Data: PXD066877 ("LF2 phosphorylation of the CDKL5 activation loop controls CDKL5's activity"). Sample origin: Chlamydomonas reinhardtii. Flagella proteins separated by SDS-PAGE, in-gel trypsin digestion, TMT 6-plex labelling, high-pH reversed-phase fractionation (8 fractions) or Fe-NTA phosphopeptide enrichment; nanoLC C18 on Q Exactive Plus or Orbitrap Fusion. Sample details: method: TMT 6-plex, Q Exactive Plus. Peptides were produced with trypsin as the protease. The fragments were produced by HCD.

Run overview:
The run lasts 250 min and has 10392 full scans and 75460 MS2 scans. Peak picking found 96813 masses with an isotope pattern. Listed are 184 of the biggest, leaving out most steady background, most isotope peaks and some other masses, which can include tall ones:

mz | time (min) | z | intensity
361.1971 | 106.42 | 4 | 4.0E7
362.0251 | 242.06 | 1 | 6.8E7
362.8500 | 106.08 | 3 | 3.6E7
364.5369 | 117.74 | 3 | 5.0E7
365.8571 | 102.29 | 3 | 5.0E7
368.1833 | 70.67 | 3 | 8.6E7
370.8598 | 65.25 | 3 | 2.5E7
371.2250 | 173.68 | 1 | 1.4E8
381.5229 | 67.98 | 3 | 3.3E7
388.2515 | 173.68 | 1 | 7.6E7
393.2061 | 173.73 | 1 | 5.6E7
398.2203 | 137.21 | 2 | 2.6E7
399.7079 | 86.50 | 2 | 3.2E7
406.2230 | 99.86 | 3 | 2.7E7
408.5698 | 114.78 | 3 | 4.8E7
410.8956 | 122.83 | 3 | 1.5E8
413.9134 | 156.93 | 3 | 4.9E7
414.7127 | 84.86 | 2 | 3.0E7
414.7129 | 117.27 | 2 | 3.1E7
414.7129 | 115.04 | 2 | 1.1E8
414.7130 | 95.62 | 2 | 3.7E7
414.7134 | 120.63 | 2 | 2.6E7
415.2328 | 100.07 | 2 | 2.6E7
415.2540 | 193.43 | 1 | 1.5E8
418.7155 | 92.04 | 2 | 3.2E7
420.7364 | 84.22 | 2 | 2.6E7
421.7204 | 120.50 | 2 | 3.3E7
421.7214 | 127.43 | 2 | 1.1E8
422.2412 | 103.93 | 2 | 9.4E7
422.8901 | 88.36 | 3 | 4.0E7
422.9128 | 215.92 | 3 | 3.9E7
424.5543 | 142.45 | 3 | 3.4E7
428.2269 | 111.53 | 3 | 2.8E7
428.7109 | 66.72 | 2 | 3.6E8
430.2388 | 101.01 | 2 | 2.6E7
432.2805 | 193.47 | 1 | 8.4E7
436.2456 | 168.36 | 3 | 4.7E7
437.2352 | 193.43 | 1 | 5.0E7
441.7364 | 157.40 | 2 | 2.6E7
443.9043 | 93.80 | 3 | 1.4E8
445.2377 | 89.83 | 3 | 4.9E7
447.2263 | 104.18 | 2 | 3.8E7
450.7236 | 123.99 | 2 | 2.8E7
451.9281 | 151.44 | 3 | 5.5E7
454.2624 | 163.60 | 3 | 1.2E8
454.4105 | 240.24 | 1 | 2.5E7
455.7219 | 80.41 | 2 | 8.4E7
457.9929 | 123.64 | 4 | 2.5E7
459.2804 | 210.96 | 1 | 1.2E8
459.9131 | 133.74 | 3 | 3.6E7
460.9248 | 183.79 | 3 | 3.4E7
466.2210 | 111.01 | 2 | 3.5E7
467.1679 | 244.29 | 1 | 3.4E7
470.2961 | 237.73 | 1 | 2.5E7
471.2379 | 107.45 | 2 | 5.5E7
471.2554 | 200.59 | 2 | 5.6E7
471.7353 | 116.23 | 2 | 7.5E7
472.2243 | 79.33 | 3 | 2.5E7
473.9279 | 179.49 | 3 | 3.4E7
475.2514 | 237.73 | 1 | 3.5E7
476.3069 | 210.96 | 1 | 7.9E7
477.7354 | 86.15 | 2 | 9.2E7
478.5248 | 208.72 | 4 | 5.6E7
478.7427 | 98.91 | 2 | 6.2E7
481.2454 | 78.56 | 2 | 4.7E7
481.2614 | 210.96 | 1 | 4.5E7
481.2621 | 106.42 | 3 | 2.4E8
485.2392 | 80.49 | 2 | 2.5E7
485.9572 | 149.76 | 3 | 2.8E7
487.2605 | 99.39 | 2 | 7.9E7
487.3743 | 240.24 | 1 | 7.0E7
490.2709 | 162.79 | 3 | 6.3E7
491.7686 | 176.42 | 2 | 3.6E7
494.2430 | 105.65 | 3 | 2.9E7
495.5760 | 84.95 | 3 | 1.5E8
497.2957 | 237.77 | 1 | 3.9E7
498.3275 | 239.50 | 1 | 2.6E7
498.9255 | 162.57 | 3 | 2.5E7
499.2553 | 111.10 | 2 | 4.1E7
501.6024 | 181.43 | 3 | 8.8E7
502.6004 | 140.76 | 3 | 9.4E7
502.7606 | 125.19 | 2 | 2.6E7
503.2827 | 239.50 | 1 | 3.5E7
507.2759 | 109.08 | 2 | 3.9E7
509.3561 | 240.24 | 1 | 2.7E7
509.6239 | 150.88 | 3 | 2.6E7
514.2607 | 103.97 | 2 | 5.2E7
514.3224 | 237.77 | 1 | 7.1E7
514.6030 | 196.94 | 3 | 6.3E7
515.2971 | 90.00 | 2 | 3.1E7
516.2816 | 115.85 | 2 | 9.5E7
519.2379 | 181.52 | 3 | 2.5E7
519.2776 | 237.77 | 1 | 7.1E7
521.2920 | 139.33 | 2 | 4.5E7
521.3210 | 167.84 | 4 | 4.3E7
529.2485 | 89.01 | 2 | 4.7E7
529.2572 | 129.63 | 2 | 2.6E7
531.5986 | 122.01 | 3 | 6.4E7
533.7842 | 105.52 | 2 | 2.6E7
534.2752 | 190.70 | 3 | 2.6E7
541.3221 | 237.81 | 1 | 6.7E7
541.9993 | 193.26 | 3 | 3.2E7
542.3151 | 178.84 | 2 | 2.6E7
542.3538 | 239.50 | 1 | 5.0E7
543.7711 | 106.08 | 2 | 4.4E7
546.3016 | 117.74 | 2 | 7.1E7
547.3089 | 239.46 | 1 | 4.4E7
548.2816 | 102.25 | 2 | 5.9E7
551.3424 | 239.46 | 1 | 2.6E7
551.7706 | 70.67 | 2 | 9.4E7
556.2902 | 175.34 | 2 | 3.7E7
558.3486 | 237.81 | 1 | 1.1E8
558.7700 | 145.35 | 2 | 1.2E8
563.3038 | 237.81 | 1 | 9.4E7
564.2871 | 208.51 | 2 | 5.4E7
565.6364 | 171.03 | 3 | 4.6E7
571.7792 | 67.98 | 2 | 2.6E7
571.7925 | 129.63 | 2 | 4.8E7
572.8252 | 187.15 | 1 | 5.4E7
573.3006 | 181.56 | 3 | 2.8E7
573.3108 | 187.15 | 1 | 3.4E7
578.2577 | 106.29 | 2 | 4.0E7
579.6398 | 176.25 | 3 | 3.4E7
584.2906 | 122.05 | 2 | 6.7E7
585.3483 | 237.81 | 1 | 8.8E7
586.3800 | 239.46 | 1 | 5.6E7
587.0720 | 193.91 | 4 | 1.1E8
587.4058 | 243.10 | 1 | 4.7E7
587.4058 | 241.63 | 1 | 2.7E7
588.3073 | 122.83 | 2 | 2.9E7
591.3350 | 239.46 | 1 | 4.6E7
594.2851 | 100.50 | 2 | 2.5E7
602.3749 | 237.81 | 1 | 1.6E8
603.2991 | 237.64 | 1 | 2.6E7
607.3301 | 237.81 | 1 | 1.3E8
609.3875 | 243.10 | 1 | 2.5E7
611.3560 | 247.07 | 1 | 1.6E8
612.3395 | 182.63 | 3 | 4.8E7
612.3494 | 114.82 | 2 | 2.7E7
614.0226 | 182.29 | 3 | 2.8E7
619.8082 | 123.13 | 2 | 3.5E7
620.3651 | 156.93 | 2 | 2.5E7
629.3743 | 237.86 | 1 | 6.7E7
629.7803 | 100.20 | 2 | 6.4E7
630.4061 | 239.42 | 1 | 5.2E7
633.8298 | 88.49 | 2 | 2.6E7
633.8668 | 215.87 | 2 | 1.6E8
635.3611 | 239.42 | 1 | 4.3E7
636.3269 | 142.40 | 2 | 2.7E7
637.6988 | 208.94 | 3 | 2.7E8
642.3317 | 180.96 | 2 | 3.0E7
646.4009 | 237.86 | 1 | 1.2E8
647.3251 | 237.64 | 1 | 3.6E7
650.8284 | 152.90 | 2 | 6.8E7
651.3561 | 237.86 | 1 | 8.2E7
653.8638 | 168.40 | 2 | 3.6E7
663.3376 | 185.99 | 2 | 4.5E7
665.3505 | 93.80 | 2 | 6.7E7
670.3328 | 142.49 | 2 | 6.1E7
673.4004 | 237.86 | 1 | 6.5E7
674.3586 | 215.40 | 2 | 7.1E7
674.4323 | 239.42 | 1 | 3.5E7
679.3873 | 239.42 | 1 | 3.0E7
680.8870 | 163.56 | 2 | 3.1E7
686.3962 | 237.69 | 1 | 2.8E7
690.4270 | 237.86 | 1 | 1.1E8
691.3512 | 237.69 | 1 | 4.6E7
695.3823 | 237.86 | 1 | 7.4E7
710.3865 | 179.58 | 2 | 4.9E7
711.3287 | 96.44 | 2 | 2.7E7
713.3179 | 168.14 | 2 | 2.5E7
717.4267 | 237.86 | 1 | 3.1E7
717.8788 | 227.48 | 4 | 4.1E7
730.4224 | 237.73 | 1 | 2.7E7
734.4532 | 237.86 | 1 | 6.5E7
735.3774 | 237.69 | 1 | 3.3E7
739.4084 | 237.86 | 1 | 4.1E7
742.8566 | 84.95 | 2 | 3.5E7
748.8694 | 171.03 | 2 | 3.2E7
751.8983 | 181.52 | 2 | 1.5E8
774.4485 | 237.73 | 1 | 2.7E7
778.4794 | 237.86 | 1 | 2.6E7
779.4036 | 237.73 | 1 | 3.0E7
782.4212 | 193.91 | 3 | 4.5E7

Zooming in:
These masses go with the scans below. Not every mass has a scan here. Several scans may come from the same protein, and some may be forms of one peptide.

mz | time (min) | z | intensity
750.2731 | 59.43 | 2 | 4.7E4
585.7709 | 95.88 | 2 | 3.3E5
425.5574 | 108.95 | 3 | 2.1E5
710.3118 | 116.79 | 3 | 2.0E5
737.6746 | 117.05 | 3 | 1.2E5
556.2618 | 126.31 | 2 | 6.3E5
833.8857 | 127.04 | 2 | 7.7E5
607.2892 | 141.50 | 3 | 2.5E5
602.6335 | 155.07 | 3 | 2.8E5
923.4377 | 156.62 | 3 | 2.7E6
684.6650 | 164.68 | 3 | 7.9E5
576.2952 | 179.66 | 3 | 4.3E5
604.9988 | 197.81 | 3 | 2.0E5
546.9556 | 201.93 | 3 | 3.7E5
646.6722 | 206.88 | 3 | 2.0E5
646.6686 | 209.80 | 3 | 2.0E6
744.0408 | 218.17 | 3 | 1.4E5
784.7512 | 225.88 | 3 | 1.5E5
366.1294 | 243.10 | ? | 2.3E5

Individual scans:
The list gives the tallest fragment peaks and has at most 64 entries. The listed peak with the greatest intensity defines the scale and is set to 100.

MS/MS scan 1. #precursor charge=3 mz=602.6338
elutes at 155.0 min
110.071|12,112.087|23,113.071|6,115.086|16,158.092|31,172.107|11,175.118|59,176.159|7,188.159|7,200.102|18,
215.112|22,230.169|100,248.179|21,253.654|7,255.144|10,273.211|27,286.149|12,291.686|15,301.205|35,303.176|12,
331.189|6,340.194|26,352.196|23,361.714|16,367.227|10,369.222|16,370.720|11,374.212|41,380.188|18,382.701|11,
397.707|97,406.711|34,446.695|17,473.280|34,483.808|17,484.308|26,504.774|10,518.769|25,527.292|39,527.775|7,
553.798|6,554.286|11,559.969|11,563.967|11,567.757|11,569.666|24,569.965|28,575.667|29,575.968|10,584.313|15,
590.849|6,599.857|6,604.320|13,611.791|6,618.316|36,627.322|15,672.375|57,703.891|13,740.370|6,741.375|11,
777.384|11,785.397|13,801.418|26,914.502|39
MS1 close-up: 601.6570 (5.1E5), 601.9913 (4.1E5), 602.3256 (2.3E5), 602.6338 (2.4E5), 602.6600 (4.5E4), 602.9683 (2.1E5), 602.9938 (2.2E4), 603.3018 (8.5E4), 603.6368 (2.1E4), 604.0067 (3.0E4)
Explained peaks: 175.118 [y1], 303.176 [y3], 374.212 [y4], 473.280 [y5], 672.375 [y7], 801.418 [y8], 914.502 [y9], 367.227 [b1], 446.695 [b5^2], 567.757 [b7^2], 158.092 [y1-17], 215.112 [y2-17], 286.149 [y3-17], 584.313 [y6-17], 253.654 [b2-17^2], 340.194 [b4-98^2], 397.707 [b5-98^2], 518.769 [b7-98^2], 554.286 [b8-98^2], 618.316 [b9-98^2], 172.107 [int AQ-28], 200.102 [int AQ], 110.071 [immonium H], 112.087 [immonium R-17], 230.169 [tag ion]
Top candidate: [TMT6plex]-HRSS[Phospho]DLEAQVAAGR
Probability correct: 60%
Lower-ranked matches: [TMT6plex]-HRS[Phospho]SDLEAQVAAGR (confidence 40%)
Localization is not certain.

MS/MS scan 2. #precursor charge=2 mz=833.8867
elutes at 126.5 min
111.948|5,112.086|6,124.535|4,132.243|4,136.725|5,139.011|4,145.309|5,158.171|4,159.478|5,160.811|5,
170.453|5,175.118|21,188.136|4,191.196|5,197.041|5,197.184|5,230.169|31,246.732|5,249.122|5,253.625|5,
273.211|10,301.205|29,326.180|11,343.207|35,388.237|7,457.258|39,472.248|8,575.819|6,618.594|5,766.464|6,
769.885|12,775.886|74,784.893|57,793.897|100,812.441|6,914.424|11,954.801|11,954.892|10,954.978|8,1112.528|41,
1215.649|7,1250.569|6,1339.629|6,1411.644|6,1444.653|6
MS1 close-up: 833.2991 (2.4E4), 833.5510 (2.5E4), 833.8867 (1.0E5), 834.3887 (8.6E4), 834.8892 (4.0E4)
Explained peaks: 175.118 [y1], 343.207 [y3], 472.248 [y4], 914.424 [y8], 1112.528 [y10], 301.205 [b1], 388.237 [b2], 326.180 [y3-17], 457.258 [b3-98], 273.211 [a1], 784.893 [p-98^2], 112.086 [immonium R-17], 230.169 [tag ion]
Top candidate: [TMT6plex]-ASS[Phospho]PTGQQEEPAR
Probability correct: 99%

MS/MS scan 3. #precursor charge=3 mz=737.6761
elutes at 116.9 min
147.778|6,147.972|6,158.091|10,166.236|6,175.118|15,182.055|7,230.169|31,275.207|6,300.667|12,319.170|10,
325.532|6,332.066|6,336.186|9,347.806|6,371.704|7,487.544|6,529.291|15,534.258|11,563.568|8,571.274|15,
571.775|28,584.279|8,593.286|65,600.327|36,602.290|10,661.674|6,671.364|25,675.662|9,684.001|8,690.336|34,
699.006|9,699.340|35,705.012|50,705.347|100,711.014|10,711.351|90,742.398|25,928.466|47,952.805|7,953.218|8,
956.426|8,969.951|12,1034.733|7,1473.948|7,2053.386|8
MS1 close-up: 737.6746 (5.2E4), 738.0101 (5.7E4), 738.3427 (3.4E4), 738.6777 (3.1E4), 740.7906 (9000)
Explained peaks: 175.118 [y1], 319.170 [y3], 534.258 [y5], 529.291 [b5], 600.327 [b6], 671.364 [b7], 742.398 [b8], 928.466 [b10], 705.347 [b16^2], 158.091 [y1-17], 593.286 [y13-98^2], 969.951 [b22-98^2], 705.012 [p-98^3], 230.169 [tag ion]
Top candidate: [TMT6plex]-GGGGAAAAADGGGPGRTS[Phospho]NTGSR
Probability correct: 55%
Lower-ranked matches: [TMT6plex]-GGGGAAAAADGGGPGRT[Phospho]SNTGSR (confidence 25%); [TMT6plex]-GGGGAAAAADGGGPGRTSNT[Phospho]GSR (confidence 5%); anything else (confidence 15%)
Localization is not certain.

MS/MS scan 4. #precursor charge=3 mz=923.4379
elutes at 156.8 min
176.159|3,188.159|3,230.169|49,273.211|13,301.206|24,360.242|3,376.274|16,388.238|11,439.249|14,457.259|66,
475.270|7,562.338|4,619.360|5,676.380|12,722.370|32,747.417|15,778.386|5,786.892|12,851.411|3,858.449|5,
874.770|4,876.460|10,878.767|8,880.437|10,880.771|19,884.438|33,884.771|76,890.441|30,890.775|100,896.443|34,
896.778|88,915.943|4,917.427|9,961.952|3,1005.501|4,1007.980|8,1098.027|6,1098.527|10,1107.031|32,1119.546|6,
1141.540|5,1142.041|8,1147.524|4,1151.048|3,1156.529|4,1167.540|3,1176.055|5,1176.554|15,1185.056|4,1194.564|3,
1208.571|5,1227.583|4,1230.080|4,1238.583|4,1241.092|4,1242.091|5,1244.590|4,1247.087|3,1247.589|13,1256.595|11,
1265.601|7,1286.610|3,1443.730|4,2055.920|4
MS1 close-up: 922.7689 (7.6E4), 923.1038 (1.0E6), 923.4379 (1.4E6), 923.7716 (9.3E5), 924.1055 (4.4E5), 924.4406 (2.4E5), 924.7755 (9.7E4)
Explained peaks: 376.274 [y1], 562.338 [y3], 619.360 [y4], 676.380 [y5], 747.417 [y6], 876.460 [y7], 1005.501 [y8], 1119.546 [y9], 1443.730 [y12], 722.370 [y12^2], 786.892 [y13^2], 851.411 [y14^2], 1007.980 [y17^2], 301.206 [b1], 388.238 [b2], 475.270 [b3], 858.449 [y7-18], 1098.027 [y19-98^2], 1141.540 [y20-98^2], 1185.056 [y21-98^2], 457.259 [b3-18], 961.952 [b16-98^2], 1147.524 [b21-98^2], 273.211 [a1], 360.242 [a2], 890.441 [p-98^3], 917.427 [p-17^3], 230.169 [tag ion], 890.775 [p-98^3 iso1], 1098.527 [y19-98^2 iso1], 1142.041 [y20-98^2 iso1]
Top candidate: [TMT6plex]-ASSPT[Phospho]GQQEEPARNEEAGGGEK[TMT6plex] isolated at M+1
Probability correct: 70%
Lower-ranked matches: [TMT6plex]-ASS[Phospho]PTGQQEEPARNEEAGGGEK[TMT6plex] isolated at M+1 (confidence 25%)
Localization is not certain.

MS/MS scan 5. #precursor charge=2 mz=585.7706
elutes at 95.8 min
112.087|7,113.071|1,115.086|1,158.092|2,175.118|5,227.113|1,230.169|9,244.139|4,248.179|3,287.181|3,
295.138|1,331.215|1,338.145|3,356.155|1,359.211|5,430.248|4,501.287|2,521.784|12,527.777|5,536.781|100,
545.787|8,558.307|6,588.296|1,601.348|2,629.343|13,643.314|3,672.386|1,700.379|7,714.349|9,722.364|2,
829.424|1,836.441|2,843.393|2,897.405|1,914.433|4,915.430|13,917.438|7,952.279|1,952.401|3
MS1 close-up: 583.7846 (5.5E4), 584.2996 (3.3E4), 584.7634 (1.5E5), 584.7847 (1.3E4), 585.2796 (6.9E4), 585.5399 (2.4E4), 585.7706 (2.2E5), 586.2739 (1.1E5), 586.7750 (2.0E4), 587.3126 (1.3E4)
Explained peaks: 175.118 [y1], 359.211 [b1], 430.248 [b2], 501.287 [b3], 558.307 [b4], 629.343 [b5], 700.379 [b6], 829.424 [b7], 158.092 [y1-17], 244.139 [y2-98], 643.314 [y7-98], 714.349 [y8-98], 331.215 [a1], 601.348 [a5], 672.386 [a6], 536.781 [p-98^2], 112.087 [immonium R-17], 230.169 [tag ion]
Top candidate: [TMT6plex]-EAAGAAES[Phospho]R
Probability correct: 99%

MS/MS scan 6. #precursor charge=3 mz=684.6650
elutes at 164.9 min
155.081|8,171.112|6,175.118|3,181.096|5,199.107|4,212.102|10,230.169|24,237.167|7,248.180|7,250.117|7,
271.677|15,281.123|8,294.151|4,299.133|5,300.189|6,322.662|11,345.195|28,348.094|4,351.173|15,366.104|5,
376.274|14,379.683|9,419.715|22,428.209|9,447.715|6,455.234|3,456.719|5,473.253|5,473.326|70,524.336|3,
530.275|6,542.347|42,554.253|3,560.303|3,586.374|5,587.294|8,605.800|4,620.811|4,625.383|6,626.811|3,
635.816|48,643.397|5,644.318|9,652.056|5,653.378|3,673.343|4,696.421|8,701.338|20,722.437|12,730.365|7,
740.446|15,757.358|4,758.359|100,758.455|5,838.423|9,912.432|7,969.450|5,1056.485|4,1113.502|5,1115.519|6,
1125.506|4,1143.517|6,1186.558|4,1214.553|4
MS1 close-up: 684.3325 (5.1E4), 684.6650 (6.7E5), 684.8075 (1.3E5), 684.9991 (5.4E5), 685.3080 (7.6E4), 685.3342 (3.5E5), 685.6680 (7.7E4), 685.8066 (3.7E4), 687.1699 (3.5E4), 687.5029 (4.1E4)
Explained peaks: 175.118 [y1], 473.253 [b3], 530.275 [b4], 587.294 [b5], 644.318 [b6], 701.338 [b7], 758.359 [b8], 673.343 [a7], 730.365 [a8], 230.169 [tag ion]
Top candidate: [TMT6plex]-ADGGGGGGAADVSDGRGSGGSR isolated at M+3
Probability correct: 75%
Lower-ranked matches: anything else (confidence 25%)

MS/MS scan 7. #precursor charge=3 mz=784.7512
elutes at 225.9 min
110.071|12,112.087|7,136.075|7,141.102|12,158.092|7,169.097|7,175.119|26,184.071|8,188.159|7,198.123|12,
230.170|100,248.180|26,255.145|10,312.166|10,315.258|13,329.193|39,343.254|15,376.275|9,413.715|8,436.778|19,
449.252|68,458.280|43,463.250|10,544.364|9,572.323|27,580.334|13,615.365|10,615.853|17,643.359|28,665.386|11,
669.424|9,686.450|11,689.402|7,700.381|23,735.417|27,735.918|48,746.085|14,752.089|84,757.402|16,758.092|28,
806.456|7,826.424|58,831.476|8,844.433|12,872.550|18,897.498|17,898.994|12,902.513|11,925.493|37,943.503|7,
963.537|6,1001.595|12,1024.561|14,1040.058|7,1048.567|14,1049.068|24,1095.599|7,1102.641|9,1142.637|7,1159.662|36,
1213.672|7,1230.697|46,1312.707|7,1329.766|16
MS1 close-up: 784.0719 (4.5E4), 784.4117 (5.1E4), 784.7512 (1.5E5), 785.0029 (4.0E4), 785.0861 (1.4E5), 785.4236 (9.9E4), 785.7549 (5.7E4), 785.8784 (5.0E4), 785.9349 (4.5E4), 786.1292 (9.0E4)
Explained peaks: 175.119 [y1], 329.193 [y3], 686.450 [y4], 872.550 [y6], 436.778 [y6^2], 1001.595 [y7], 1102.641 [y8], 1159.662 [y9], 580.334 [y9^2], 1230.697 [y10], 615.853 [y10^2], 1329.766 [y11], 665.386 [y11^2], 343.254 [b1], 458.280 [b2], 572.323 [b3], 643.359 [b4], 700.381 [b5], 757.402 [b6], 158.092 [y1-17], 312.166 [y3-17], 669.424 [y4-17], 1142.637 [y9-17], 1213.672 [y10-17], 806.456 [y15-98^2], 898.994 [y17-98^2], 826.424 [b7-98], 925.493 [b8-98], 1024.561 [b9-98], 1095.599 [b10-98], 963.537 [b16-98^2], 315.258 [a1], 615.365 [a4], 752.089 [p-98^3], 544.364 [int SVK[TMT6plex]], 112.087 [immonium R-17], 230.170 [tag ion]
Top candidate: [TMT6plex]-LDNAGGS[Phospho]VVAGTESVK[TMT6plex]PGR
Probability correct: 99%

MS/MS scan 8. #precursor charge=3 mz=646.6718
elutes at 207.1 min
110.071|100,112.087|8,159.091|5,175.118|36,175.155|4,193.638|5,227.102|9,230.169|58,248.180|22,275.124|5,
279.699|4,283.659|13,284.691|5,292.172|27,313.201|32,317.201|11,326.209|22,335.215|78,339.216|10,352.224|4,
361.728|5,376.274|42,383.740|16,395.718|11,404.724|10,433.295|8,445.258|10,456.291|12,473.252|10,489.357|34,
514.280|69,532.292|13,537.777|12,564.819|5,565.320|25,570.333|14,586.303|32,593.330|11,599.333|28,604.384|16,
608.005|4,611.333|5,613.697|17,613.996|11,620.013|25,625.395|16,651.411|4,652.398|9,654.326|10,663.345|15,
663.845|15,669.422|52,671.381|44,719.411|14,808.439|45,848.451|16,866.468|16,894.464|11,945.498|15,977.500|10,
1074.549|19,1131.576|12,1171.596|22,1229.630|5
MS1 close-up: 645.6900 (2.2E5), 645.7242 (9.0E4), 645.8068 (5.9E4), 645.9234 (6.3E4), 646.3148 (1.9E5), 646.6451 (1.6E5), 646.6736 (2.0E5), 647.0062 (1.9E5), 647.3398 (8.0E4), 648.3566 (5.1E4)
Explained peaks: 376.274 [y1], 489.357 [y2], 604.384 [y3], 719.411 [y4], 848.451 [y5], 977.500 [y6], 1074.549 [y7], 537.777 [y7^2], 1171.596 [y8], 586.303 [y8^2], 193.638 [b1^2], 284.691 [b3-98^2], 669.422 [b4-98], 335.215 [b4-98^2], 383.740 [b5-98^2], 112.087 [immonium R-17], 230.169 [tag ion]
Top candidate: [TMT6plex]-RVT[Phospho]TPPEEDDLK[TMT6plex]
Probability correct: 60%
Lower-ranked matches: [TMT6plex]-RVTT[Phospho]PPEEDDLK[TMT6plex] (confidence 35%)
Localization is not certain.

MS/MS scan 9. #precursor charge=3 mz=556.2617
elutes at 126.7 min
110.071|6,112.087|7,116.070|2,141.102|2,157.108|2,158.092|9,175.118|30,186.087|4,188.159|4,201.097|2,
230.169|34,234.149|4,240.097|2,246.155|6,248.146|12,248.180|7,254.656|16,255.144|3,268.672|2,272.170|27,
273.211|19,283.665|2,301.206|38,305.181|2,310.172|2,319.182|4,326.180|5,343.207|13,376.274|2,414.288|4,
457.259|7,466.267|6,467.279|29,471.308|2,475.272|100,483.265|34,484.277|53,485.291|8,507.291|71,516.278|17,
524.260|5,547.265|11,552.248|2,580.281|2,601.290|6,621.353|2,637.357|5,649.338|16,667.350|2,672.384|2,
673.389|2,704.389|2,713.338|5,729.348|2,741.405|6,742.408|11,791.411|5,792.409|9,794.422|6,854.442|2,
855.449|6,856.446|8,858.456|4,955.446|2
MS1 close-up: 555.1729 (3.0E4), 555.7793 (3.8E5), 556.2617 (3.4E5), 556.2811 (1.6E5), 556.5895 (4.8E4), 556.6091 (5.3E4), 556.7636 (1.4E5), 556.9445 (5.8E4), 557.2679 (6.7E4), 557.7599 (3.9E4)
Same neutral mass as scan 2, in a different charge state and at about the same time. A modification may sit on another residue here, which would move the fragments between the two sites. The peaks in common include scan 2's b1, y1 and y3.
Explained peaks: 175.118 [y1], 246.155 [y2], 343.207 [y3], 601.290 [y5], 729.348 [y6], 301.206 [b1], 475.272 [b3], 157.108 [y1-18], 158.092 [y1-17], 326.180 [y3-17], 457.259 [b3-18], 273.211 [a1], 112.087 [immonium R-17], 230.169 [tag ion]
Top candidate: [TMT6plex]-ASSPT[Phospho]GQQEEPAR
Probability correct: 85%
Lower-ranked matches: [TMT6plex]-ASS[Phospho]PTGQQEEPAR (confidence 10%)
Localization is not certain.

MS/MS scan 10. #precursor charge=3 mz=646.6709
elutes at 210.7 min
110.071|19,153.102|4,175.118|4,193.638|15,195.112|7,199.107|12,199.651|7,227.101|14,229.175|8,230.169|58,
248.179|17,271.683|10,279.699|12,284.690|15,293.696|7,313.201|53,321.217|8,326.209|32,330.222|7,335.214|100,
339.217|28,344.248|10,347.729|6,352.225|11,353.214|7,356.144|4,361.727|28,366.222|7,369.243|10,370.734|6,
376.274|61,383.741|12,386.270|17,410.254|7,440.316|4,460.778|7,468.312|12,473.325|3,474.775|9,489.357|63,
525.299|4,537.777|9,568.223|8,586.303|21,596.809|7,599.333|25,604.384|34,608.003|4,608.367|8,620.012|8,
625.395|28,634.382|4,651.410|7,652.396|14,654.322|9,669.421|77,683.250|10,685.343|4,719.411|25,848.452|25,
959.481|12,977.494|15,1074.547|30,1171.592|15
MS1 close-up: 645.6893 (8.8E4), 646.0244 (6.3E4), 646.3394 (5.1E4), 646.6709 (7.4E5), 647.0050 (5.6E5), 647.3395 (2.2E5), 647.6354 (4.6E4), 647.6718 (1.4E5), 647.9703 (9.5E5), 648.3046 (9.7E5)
Explained peaks: 376.274 [y1], 489.357 [y2], 604.384 [y3], 719.411 [y4], 848.452 [y5], 977.494 [y6], 1074.547 [y7], 537.777 [y7^2], 1171.592 [y8], 586.303 [y8^2], 386.270 [b1], 193.638 [b1^2], 293.696 [b3^2], 959.481 [y6-18], 468.312 [b2-17], 284.690 [b3-18^2], 669.421 [b4-98], 335.214 [b4-98^2], 383.741 [b5-98^2], 195.112 [int PP], 199.107 [int PE-28], 227.101 [int PE], 356.144 [int PEE], 568.223 [int PPEED], 683.250 [int PPEEDD], 230.169 [tag ion]
Top candidate: [TMT6plex]-RVTT[Phospho]PPEEDDLK[TMT6plex]
Probability correct: 65%
Lower-ranked matches: [TMT6plex]-RVT[Phospho]TPPEEDDLK[TMT6plex] (confidence 35%)
Localization is not certain.

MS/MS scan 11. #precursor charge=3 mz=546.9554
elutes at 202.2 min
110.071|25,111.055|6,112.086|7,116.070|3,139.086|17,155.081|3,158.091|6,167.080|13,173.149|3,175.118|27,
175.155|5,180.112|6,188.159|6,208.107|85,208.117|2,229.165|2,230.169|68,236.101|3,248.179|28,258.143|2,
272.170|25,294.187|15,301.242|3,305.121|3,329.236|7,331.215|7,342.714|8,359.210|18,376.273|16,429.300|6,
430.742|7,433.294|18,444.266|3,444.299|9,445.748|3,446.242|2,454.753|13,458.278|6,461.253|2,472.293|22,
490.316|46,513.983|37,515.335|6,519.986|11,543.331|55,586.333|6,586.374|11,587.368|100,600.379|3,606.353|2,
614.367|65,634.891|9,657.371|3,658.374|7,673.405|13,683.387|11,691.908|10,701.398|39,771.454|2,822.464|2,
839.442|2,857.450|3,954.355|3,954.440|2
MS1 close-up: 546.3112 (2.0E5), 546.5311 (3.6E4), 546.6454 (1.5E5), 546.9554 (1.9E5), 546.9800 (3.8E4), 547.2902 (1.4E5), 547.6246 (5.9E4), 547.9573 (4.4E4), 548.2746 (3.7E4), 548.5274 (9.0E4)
Explained peaks: 376.273 [y1], 433.294 [y2], 490.316 [y3], 587.368 [y4], 294.187 [y4^2], 342.714 [y5^2], 359.210 [b1], 472.293 [b2], 543.331 [b3], 614.367 [b4], 701.398 [b5], 683.387 [b5-18], 857.450 [b7-98], 331.215 [a1], 444.299 [a2], 515.335 [a3], 586.374 [a4], 673.405 [a5], 155.081 [int PG], 230.169 [tag ion]
Top candidate: [TMT6plex]-ELAASSS[Phospho]PPGGK[TMT6plex]
Probability correct: 60%
Lower-ranked matches: [TMT6plex]-ELAASS[Phospho]SPPGGK[TMT6plex] (confidence 35%)
Localization is not certain.

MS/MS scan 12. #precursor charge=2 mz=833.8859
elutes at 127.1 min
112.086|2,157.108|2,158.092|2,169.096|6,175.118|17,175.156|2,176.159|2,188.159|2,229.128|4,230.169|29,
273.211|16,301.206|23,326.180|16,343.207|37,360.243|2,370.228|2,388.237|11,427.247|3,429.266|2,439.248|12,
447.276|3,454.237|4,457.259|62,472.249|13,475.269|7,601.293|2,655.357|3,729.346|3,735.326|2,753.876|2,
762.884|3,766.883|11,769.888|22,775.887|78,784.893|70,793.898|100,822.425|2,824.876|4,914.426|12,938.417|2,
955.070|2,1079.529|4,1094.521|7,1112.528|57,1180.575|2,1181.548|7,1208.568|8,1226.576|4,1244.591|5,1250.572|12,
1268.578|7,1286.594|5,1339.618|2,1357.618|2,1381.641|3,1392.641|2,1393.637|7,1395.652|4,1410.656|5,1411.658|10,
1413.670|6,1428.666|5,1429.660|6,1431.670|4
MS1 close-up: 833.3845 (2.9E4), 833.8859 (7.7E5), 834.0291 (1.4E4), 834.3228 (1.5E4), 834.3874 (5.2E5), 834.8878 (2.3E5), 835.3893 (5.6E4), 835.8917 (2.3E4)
Same precursor as scan 2. The peaks in common include scan 2's b1, b2, y1, y3, y4, y8 and y10.
Explained peaks: 175.118 [y1], 343.207 [y3], 472.249 [y4], 601.293 [y5], 729.346 [y6], 914.426 [y8], 1112.528 [y10], 301.206 [b1], 388.237 [b2], 938.417 [b7], 157.108 [y1-18], 158.092 [y1-17], 229.128 [y2-17], 326.180 [y3-17], 454.237 [y4-18], 1094.521 [y10-18], 1181.548 [y11-98], 1268.578 [y12-98], 370.228 [b2-18], 457.259 [b3-98], 655.357 [b5-98], 735.326 [b5-18], 1226.576 [b10-98], 273.211 [a1], 360.243 [a2], 784.893 [p-98^2], 824.876 [p-18^2], 169.096 [int PA], 112.086 [immonium R-17], 230.169 [tag ion]
Top candidate: [TMT6plex]-ASS[Phospho]PTGQQEEPAR
Probability correct: 90%
Lower-ranked matches: [TMT6plex]-ASSPT[Phospho]GQQEEPAR (confidence 5%)
Localization is not certain.

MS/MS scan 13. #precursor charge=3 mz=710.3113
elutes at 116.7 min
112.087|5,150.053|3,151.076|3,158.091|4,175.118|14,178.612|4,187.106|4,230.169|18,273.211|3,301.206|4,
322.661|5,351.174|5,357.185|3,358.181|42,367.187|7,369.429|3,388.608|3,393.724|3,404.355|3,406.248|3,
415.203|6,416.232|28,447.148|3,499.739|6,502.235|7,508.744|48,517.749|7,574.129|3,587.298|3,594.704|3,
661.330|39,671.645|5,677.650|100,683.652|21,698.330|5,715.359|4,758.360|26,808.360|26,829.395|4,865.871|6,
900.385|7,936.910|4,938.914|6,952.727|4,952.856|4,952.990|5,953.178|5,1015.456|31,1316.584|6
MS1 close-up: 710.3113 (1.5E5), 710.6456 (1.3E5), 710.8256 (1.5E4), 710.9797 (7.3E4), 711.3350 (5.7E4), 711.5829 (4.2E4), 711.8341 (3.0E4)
Explained peaks: 175.118 [y1], 301.206 [b1], 416.232 [b2], 587.298 [b5], 758.360 [b8], 829.395 [b9], 1015.456 [b11], 1316.584 [b14], 158.091 [y1-17], 358.181 [y4-18], 502.235 [y6-98], 715.359 [y8-98], 508.744 [y11-98^2], 808.360 [y20-98^2], 865.871 [y21-98^2], 273.211 [a1], 677.650 [p-98^3], 187.106 [int VS], 112.087 [immonium R-17], 230.169 [tag ion]
Top candidate: [TMT6plex]-ADGGGGGGAADVSDGRGS[Phospho]GGSR
Probability correct: 70%
Lower-ranked matches: [TMT6plex]-ADGGGGGGAADVSDGRGSGGS[Phospho]R (confidence 15%)
Localization is not certain.

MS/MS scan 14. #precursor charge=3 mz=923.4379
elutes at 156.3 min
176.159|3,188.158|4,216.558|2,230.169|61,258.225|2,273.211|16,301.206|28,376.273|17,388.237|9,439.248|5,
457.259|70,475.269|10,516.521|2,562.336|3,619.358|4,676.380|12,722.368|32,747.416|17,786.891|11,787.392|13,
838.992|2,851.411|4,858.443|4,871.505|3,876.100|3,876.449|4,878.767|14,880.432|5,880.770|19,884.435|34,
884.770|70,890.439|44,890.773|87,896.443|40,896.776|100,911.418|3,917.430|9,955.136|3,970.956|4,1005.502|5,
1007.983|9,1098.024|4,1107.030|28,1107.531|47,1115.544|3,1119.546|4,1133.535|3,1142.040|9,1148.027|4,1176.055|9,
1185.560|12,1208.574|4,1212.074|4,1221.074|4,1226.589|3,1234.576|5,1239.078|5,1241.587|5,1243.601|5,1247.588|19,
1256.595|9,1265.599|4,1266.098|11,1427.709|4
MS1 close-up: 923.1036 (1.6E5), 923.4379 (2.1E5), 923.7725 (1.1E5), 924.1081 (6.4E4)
Explained peaks: 376.273 [y1], 562.336 [y3], 619.358 [y4], 676.380 [y5], 747.416 [y6], 1005.502 [y8], 1119.546 [y9], 722.368 [y12^2], 786.891 [y13^2], 851.411 [y14^2], 1007.983 [y17^2], 301.206 [b1], 388.237 [b2], 475.269 [b3], 858.443 [y7-18], 970.956 [y16-17^2], 1098.024 [y19-98^2], 457.259 [b3-18], 1226.589 [b10-98], 273.211 [a1], 890.439 [p-98^3], 917.430 [p-17^3], 230.169 [tag ion], 787.392 [y13^2 iso1], 890.773 [p-98^3 iso1]
Top candidate: [TMT6plex]-ASSPT[Phospho]GQQEEPARNEEAGGGEK[TMT6plex] isolated at M+1
Probability correct: 60%
Lower-ranked matches: [TMT6plex]-ASS[Phospho]PTGQQEEPARNEEAGGGEK[TMT6plex] isolated at M+1 (confidence 35%)
Localization is not certain.

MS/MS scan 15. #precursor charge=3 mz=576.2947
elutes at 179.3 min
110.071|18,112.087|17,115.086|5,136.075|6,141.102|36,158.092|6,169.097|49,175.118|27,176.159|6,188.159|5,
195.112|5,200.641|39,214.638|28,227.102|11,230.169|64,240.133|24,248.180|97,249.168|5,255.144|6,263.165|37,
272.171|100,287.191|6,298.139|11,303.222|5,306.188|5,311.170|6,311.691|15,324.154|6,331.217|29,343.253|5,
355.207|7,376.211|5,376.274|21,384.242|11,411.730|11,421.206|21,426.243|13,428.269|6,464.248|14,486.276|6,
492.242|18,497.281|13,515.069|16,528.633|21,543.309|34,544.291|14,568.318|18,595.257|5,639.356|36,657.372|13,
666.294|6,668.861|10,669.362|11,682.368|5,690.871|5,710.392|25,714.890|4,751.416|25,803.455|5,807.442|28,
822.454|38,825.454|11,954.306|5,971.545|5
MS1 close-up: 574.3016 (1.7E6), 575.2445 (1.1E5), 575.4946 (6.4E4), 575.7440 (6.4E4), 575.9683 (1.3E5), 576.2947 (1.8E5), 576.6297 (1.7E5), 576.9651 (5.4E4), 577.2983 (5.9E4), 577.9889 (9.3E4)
Explained peaks: 175.118 [y1], 272.171 [y2], 595.257 [y5], 666.294 [y6], 331.217 [b1], 428.269 [b2], 751.416 [b5], 822.454 [b6], 158.092 [y1-17], 255.144 [y2-17], 355.207 [y3-98], 426.243 [y4-98], 497.281 [y5-98], 568.318 [y6-98], 639.356 [y7-98], 710.392 [y8-98], 807.442 [y9-98], 303.222 [a1], 240.133 [int APA], 298.139 [int PEA], 311.170 [int APAA], 324.154 [int PPE], 421.206 [int PPPE], 492.242 [int PPPEA], 112.087 [immonium R-17], 230.169 [tag ion]
Top candidate: [TMT6plex]-TPPPEAPAAAAAT[Phospho]PR
Probability correct: 99%

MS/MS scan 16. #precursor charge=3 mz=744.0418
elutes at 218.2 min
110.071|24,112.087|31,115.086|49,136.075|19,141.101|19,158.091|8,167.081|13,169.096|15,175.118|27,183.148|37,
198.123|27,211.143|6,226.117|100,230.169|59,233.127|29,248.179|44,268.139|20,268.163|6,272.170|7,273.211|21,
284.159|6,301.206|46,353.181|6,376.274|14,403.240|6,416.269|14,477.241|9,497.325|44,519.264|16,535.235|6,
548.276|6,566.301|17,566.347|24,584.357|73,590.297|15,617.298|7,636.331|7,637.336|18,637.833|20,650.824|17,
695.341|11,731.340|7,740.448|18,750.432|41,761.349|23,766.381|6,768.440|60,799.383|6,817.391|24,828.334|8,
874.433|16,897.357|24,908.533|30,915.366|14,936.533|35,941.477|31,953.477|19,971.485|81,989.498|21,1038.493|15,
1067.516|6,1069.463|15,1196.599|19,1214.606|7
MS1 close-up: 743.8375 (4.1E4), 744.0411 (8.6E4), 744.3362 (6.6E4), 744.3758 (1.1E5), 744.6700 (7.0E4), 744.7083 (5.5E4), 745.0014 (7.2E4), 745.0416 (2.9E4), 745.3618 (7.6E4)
Explained peaks: 175.118 [y1], 477.241 [y4], 548.276 [y5], 1069.463 [y10], 535.235 [y10^2], 301.206 [b1], 497.325 [b3], 584.357 [b4], 768.440 [b6], 936.533 [b8], 158.091 [y1-17], 617.298 [y6-98], 761.349 [y8-98], 874.433 [y9-98], 971.485 [y10-98], 1196.599 [y12-98], 566.347 [b4-18], 750.432 [b6-18], 273.211 [a1], 740.448 [a6], 908.533 [a8], 268.163 [int PLG], 284.159 [int PVS], 353.181 [int PSPA], 112.087 [immonium R-17], 230.169 [tag ion]
Top candidate: [TMT6plex]-APVSPSPAPQPLGSS[Phospho]ANSTR
Probability correct: 80%
Lower-ranked matches: [TMT6plex]-APVSPSPAPQPLGS[Phospho]SANSTR (confidence 15%)
Localization is not certain.

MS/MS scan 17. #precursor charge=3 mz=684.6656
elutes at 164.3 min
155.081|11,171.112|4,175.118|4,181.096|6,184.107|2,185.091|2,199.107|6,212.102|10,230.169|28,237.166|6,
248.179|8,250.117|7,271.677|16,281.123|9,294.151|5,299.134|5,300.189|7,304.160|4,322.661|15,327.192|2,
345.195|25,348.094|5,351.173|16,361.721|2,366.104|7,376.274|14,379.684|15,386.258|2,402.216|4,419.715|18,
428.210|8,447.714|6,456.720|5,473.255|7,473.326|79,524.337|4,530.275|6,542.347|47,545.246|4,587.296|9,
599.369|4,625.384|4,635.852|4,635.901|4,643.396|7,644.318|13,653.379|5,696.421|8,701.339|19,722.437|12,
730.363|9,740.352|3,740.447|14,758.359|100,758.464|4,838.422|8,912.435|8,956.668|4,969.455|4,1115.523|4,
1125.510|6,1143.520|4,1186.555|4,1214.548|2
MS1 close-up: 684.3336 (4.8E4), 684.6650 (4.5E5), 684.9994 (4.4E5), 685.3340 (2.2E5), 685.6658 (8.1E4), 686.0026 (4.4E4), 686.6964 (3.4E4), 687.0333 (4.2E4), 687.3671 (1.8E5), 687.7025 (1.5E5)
Explained peaks: 175.118 [y1], 545.246 [y20^3], 473.255 [b3], 530.275 [b4], 587.296 [b5], 644.318 [b6], 701.339 [b7], 758.359 [b8], 740.352 [b8-18], 730.363 [a8], 230.169 [tag ion]
Top candidate: [TMT6plex]-ADGGGGGGAADVSDGRGSGGSR isolated at M+3
Probability correct: 75%
Lower-ranked matches: anything else (confidence 25%)

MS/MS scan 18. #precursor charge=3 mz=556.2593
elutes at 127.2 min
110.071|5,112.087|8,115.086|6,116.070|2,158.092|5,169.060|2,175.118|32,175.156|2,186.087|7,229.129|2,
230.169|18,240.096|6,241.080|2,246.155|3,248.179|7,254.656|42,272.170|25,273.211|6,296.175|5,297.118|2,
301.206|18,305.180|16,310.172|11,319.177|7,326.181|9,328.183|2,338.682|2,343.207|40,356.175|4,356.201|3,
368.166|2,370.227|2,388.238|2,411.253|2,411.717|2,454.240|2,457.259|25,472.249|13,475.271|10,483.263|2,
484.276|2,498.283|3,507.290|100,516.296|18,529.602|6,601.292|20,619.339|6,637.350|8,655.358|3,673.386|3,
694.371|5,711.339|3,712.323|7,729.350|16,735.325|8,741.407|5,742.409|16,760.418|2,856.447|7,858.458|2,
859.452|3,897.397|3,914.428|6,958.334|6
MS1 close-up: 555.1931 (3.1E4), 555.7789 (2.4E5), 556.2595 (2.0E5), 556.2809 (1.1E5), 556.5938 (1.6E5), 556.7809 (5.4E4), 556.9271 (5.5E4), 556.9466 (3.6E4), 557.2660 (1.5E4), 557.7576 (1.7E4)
The same neutral mass as scan 12, in a different charge state and at about the same time. A modification may sit on another residue here, which would move the fragments between the two sites. Recurring here: that scan's b1, b2, y1, y3, y4, y5, y6 and y8.
Explained peaks: 175.118 [y1], 246.155 [y2], 343.207 [y3], 472.249 [y4], 601.292 [y5], 729.350 [y6], 914.428 [y8], 301.206 [b1], 388.238 [b2], 475.271 [b3], 158.092 [y1-17], 229.129 [y2-17], 326.181 [y3-17], 454.240 [y4-18], 711.339 [y6-18], 712.323 [y6-17], 356.175 [y6-18^2], 897.397 [y8-17], 370.227 [b2-18], 457.259 [b3-18], 655.358 [b5-98], 735.325 [b5-18], 273.211 [a1], 112.087 [immonium R-17], 230.169 [tag ion]
Top candidate: [TMT6plex]-ASSPT[Phospho]GQQEEPAR
Probability correct: 65%
Lower-ranked matches: [TMT6plex]-ASS[Phospho]PTGQQEEPAR (confidence 35%)
Localization is not certain.

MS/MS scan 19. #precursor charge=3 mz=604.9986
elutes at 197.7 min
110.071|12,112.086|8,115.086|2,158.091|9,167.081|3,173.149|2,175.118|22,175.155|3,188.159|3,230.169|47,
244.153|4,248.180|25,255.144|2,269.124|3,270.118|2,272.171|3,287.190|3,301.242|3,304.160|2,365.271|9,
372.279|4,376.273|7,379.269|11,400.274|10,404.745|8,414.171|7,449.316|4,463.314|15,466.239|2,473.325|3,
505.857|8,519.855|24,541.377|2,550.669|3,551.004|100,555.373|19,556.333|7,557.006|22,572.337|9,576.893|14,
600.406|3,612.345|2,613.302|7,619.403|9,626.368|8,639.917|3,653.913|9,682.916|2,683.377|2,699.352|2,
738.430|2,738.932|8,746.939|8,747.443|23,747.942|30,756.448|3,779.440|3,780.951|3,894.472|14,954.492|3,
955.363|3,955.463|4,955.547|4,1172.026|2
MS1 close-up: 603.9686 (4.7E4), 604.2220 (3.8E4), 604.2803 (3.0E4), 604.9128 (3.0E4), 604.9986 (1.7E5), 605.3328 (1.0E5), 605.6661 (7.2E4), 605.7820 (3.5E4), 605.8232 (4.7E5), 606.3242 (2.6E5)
Explained peaks: 175.118 [y1], 287.190 [b1], 400.274 [b2], 379.269 [b3^2], 463.314 [b5^2], 519.855 [b6^2], 555.373 [b7^2], 619.403 [b8^2], 158.091 [y1-17], 653.913 [b9-98^2], 372.279 [a2], 572.337 [p-98^3], 112.086 [immonium R-17], 230.169 [tag ion]
Top candidate: [TMT6plex]-GIK[TMT6plex]PALAQS[Phospho]M[Oxidation]SR
Probability correct: 85%
Lower-ranked matches: [TMT6plex]-GIK[TMT6plex]PALAQSM[Oxidation]S[Phospho]R (confidence 10%)
Localization is not certain.

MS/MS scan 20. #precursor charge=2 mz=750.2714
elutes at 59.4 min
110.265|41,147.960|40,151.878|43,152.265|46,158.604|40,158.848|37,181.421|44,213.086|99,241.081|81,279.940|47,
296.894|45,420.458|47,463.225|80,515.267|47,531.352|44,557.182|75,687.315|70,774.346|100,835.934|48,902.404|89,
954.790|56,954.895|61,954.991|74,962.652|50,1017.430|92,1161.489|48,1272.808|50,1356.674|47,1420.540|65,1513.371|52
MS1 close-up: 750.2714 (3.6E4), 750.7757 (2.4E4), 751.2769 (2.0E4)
Explained peaks: 463.225 [y5], 687.315 [y7], 774.346 [y8], 902.404 [y10], 1017.430 [y11], 1161.489 [y13], 241.081 [b2-98], 557.182 [b6-98]
Top candidate: [Acetyl]-S[Phospho]ESGDGASSHGGSSR
Probability correct: 98%

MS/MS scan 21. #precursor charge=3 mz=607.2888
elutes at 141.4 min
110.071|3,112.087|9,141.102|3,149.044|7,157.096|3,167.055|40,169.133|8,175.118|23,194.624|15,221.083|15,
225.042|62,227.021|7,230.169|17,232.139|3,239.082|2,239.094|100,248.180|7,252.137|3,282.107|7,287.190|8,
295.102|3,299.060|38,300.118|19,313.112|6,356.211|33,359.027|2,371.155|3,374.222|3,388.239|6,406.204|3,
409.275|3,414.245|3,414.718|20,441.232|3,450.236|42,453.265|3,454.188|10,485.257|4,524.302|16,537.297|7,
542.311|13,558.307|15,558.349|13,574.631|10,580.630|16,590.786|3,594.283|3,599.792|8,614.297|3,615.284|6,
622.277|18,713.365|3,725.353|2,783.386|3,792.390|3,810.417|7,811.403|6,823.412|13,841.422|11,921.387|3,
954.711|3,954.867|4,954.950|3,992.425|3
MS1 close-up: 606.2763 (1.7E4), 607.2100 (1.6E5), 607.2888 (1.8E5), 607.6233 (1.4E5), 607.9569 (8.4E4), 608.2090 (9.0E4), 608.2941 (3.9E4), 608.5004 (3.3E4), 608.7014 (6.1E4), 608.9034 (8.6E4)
Explained peaks: 175.118 [y1], 388.239 [y3], 194.624 [y3^2], 252.137 [y4^2], 414.718 [y7^2], 450.236 [y8^2], 599.792 [y11^2], 287.190 [b1], 454.188 [b2], 622.277 [b4], 921.387 [b7], 992.425 [b8], 485.257 [y4-18], 614.297 [y5-18], 615.284 [y5-17], 713.365 [y6-18], 810.417 [y7-18], 811.403 [y7-17], 406.204 [y7-17^2], 441.232 [y8-18^2], 590.786 [y11-18^2], 356.211 [b2-98], 453.265 [b3-98], 524.302 [b4-98], 823.412 [b7-98], 594.283 [a4], 574.631 [p-98^3], 282.107 [int PSD-18], 300.118 [int PSD], 371.155 [int APSD], 112.087 [immonium R-17], 230.169 [tag ion]
Top candidate: [TMT6plex]-GS[Phospho]PAPSDAPVEDGRR
Probability correct: 98%

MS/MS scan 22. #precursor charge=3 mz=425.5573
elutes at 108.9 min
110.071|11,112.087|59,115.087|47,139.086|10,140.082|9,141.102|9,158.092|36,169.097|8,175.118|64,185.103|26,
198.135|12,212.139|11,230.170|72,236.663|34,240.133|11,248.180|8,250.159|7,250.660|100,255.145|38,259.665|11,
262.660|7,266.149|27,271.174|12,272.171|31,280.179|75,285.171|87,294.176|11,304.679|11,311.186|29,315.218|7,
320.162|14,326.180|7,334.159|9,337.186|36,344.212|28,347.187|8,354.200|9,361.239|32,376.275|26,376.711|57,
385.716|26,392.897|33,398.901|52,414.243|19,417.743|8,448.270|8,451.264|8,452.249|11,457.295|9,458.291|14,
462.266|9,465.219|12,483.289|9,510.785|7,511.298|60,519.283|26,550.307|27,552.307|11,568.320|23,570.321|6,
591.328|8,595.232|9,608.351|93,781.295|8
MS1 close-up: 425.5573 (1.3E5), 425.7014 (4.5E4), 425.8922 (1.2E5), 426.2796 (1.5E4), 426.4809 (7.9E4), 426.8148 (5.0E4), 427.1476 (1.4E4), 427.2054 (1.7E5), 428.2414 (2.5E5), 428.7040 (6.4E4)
Explained peaks: 175.118 [y1], 272.171 [y2], 414.243 [y4], 511.298 [y5], 608.351 [y6], 304.679 [y6^2], 344.212 [b2], 250.660 [b3^2], 334.159 [b4^2], 158.092 [y1-17], 255.145 [y2-17], 326.180 [y3-17], 591.328 [y6-17], 483.289 [b3-17], 285.171 [b4-98^2], 417.743 [b7-98^2], 392.897 [p-98^3], 240.133 [int PAA], 266.149 [int PPA], 337.186 [int PPAA], 112.087 [immonium R-17], 230.170 [tag ion]
Top candidate: [TMT6plex]-GGRS[Phospho]PPAAPR
Probability correct: 99%

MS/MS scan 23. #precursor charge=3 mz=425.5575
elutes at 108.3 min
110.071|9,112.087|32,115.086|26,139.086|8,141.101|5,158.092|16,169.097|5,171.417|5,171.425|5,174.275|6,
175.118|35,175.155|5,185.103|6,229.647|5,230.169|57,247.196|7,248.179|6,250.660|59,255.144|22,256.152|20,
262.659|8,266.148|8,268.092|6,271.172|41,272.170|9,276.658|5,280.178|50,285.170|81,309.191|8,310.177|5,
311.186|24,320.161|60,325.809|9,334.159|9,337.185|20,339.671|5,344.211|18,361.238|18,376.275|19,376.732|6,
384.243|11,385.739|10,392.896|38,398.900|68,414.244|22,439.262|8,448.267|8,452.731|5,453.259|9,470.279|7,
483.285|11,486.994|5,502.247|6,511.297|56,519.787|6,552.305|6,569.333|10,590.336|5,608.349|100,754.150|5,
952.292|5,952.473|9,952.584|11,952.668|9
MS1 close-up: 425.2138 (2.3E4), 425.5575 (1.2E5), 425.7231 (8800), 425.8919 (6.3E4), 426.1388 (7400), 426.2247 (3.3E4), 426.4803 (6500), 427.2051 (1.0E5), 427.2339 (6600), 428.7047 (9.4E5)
The same precursor as scan 22. Shared peaks include that scan's b2, b3^2, b4^2, y1, y2, y4, y5 and y6.
Explained peaks: 175.118 [y1], 272.170 [y2], 414.244 [y4], 511.297 [y5], 256.152 [y5^2], 608.349 [y6], 344.211 [b2], 250.660 [b3^2], 334.159 [b4^2], 502.247 [b8^2], 158.092 [y1-17], 255.144 [y2-17], 483.285 [b3-17], 569.333 [b4-98], 285.170 [b4-98^2], 453.259 [b8-98^2], 392.896 [p-98^3], 141.101 [int PA-28], 169.097 [int PA], 266.148 [int PPA], 337.185 [int PPAA], 112.087 [immonium R-17], 230.169 [tag ion]
Top candidate: [TMT6plex]-GGRS[Phospho]PPAAPR
Probability correct: 99%

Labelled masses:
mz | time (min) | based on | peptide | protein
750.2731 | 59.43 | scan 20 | [Acetyl]-S[Phospho]ESGDGASSHGGSSR | PAS domain sensory protein FXL5 (B5A8X8)
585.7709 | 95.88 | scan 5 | [TMT6plex]-EAAGAAES[Phospho]R | Methyltransferase type 11 domain-containing protein (A0A2K3DGL3)
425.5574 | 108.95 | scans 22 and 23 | [TMT6plex]-GGRS[Phospho]PPAAPR | Magnesium transporter MgtE intracellular domain-containing protein (A0A2K3DKC8)
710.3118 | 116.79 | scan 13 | [TMT6plex]-ADGGGGGGAADVSDGRGS[Phospho]GGSR (site uncertain) | Uncharacterized protein (A0A2K3DDJ9)
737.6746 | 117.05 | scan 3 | [TMT6plex]-GGGGAAAAADGGGPGRTS[Phospho]NTGSR (site uncertain) | Magnesium transporter MgtE intracellular domain-containing protein (A0A2K3DKC8)
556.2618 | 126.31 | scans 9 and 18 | [TMT6plex]-ASSPT[Phospho]GQQEEPAR (site uncertain) | PAS domain sensory protein FXL5 (B5A8X8)
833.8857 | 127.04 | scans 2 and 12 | [TMT6plex]-ASS[Phospho]PTGQQEEPAR | PAS domain sensory protein FXL5 (B5A8X8)
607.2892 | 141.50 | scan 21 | [TMT6plex]-GS[Phospho]PAPSDAPVEDGRR | Methyltransferase type 11 domain-containing protein (A0A2K3DGL3)
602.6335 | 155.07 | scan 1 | [TMT6plex]-HRSS[Phospho]DLEAQVAAGR (site uncertain) | Magnesium transporter MgtE intracellular domain-containing protein (A0A2K3DKC8)
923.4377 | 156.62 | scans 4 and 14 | [TMT6plex]-ASSPT[Phospho]GQQEEPARNEEAGGGEK[TMT6plex] isolated at M+1 (site uncertain) | PAS domain sensory protein FXL5 (B5A8X8)
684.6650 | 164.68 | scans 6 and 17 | [TMT6plex]-ADGGGGGGAADVSDGRGSGGSR isolated at M+3 (uncertain) | Uncharacterized protein (A0A2K3DDJ9), if the peptide is right
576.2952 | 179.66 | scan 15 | [TMT6plex]-TPPPEAPAAAAAT[Phospho]PR | Methyltransferase type 11 domain-containing protein (A0A2K3DGL3)
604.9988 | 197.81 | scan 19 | [TMT6plex]-GIK[TMT6plex]PALAQS[Phospho]M[Oxidation]SR (site uncertain) | Magnesium transporter MgtE intracellular domain-containing protein (A0A2K3DKC8)
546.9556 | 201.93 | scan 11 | [TMT6plex]-ELAASSS[Phospho]PPGGK[TMT6plex] (site uncertain) | PAS domain sensory protein FXL5 (B5A8X8)
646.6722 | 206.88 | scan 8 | [TMT6plex]-RVT[Phospho]TPPEEDDLK[TMT6plex] (site uncertain) | PAS domain sensory protein FXL5 (B5A8X8)
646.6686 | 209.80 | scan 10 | [TMT6plex]-RVTT[Phospho]PPEEDDLK[TMT6plex] (site uncertain) | PAS domain sensory protein FXL5 (B5A8X8)
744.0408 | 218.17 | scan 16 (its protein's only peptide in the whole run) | [TMT6plex]-APVSPSPAPQPLGSS[Phospho]ANSTR (site uncertain) | Uncharacterized protein (A0A2K3DJ48) (rests on one peptide)
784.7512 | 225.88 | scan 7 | [TMT6plex]-LDNAGGS[Phospho]VVAGTESVK[TMT6plex]PGR | PAS domain sensory protein FXL5 (B5A8X8)
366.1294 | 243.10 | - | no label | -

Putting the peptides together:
- Scans 1, 3, 19, 22 and 23: 4 peptides of Magnesium transporter MgtE intracellular domain-containing protein (CHLRE_07g337582v5, A0A2K3DKC8). These scans cover residues 202-211, 1534-1545, 1740-1753 and 1776-1798 of its 2611 residues.
- Scans 2, 4, 7, 8, 9, 10, 11, 12, 14, 18 and 20: 6 peptides of PAS domain sensory protein FXL5 (B5A8X8). These scans cover residues 2-16, 1256-1274, 1312-1333, 1483-1494 and 1926-1937 of its 2262 residues.
- Scans 5, 15 and 21: 3 peptides of Methyltransferase type 11 domain-containing protein (CHLRE_08g362700v5, A0A2K3DGL3). These scans cover residues 244-252, 260-274 and 300-314 of its 320 residues.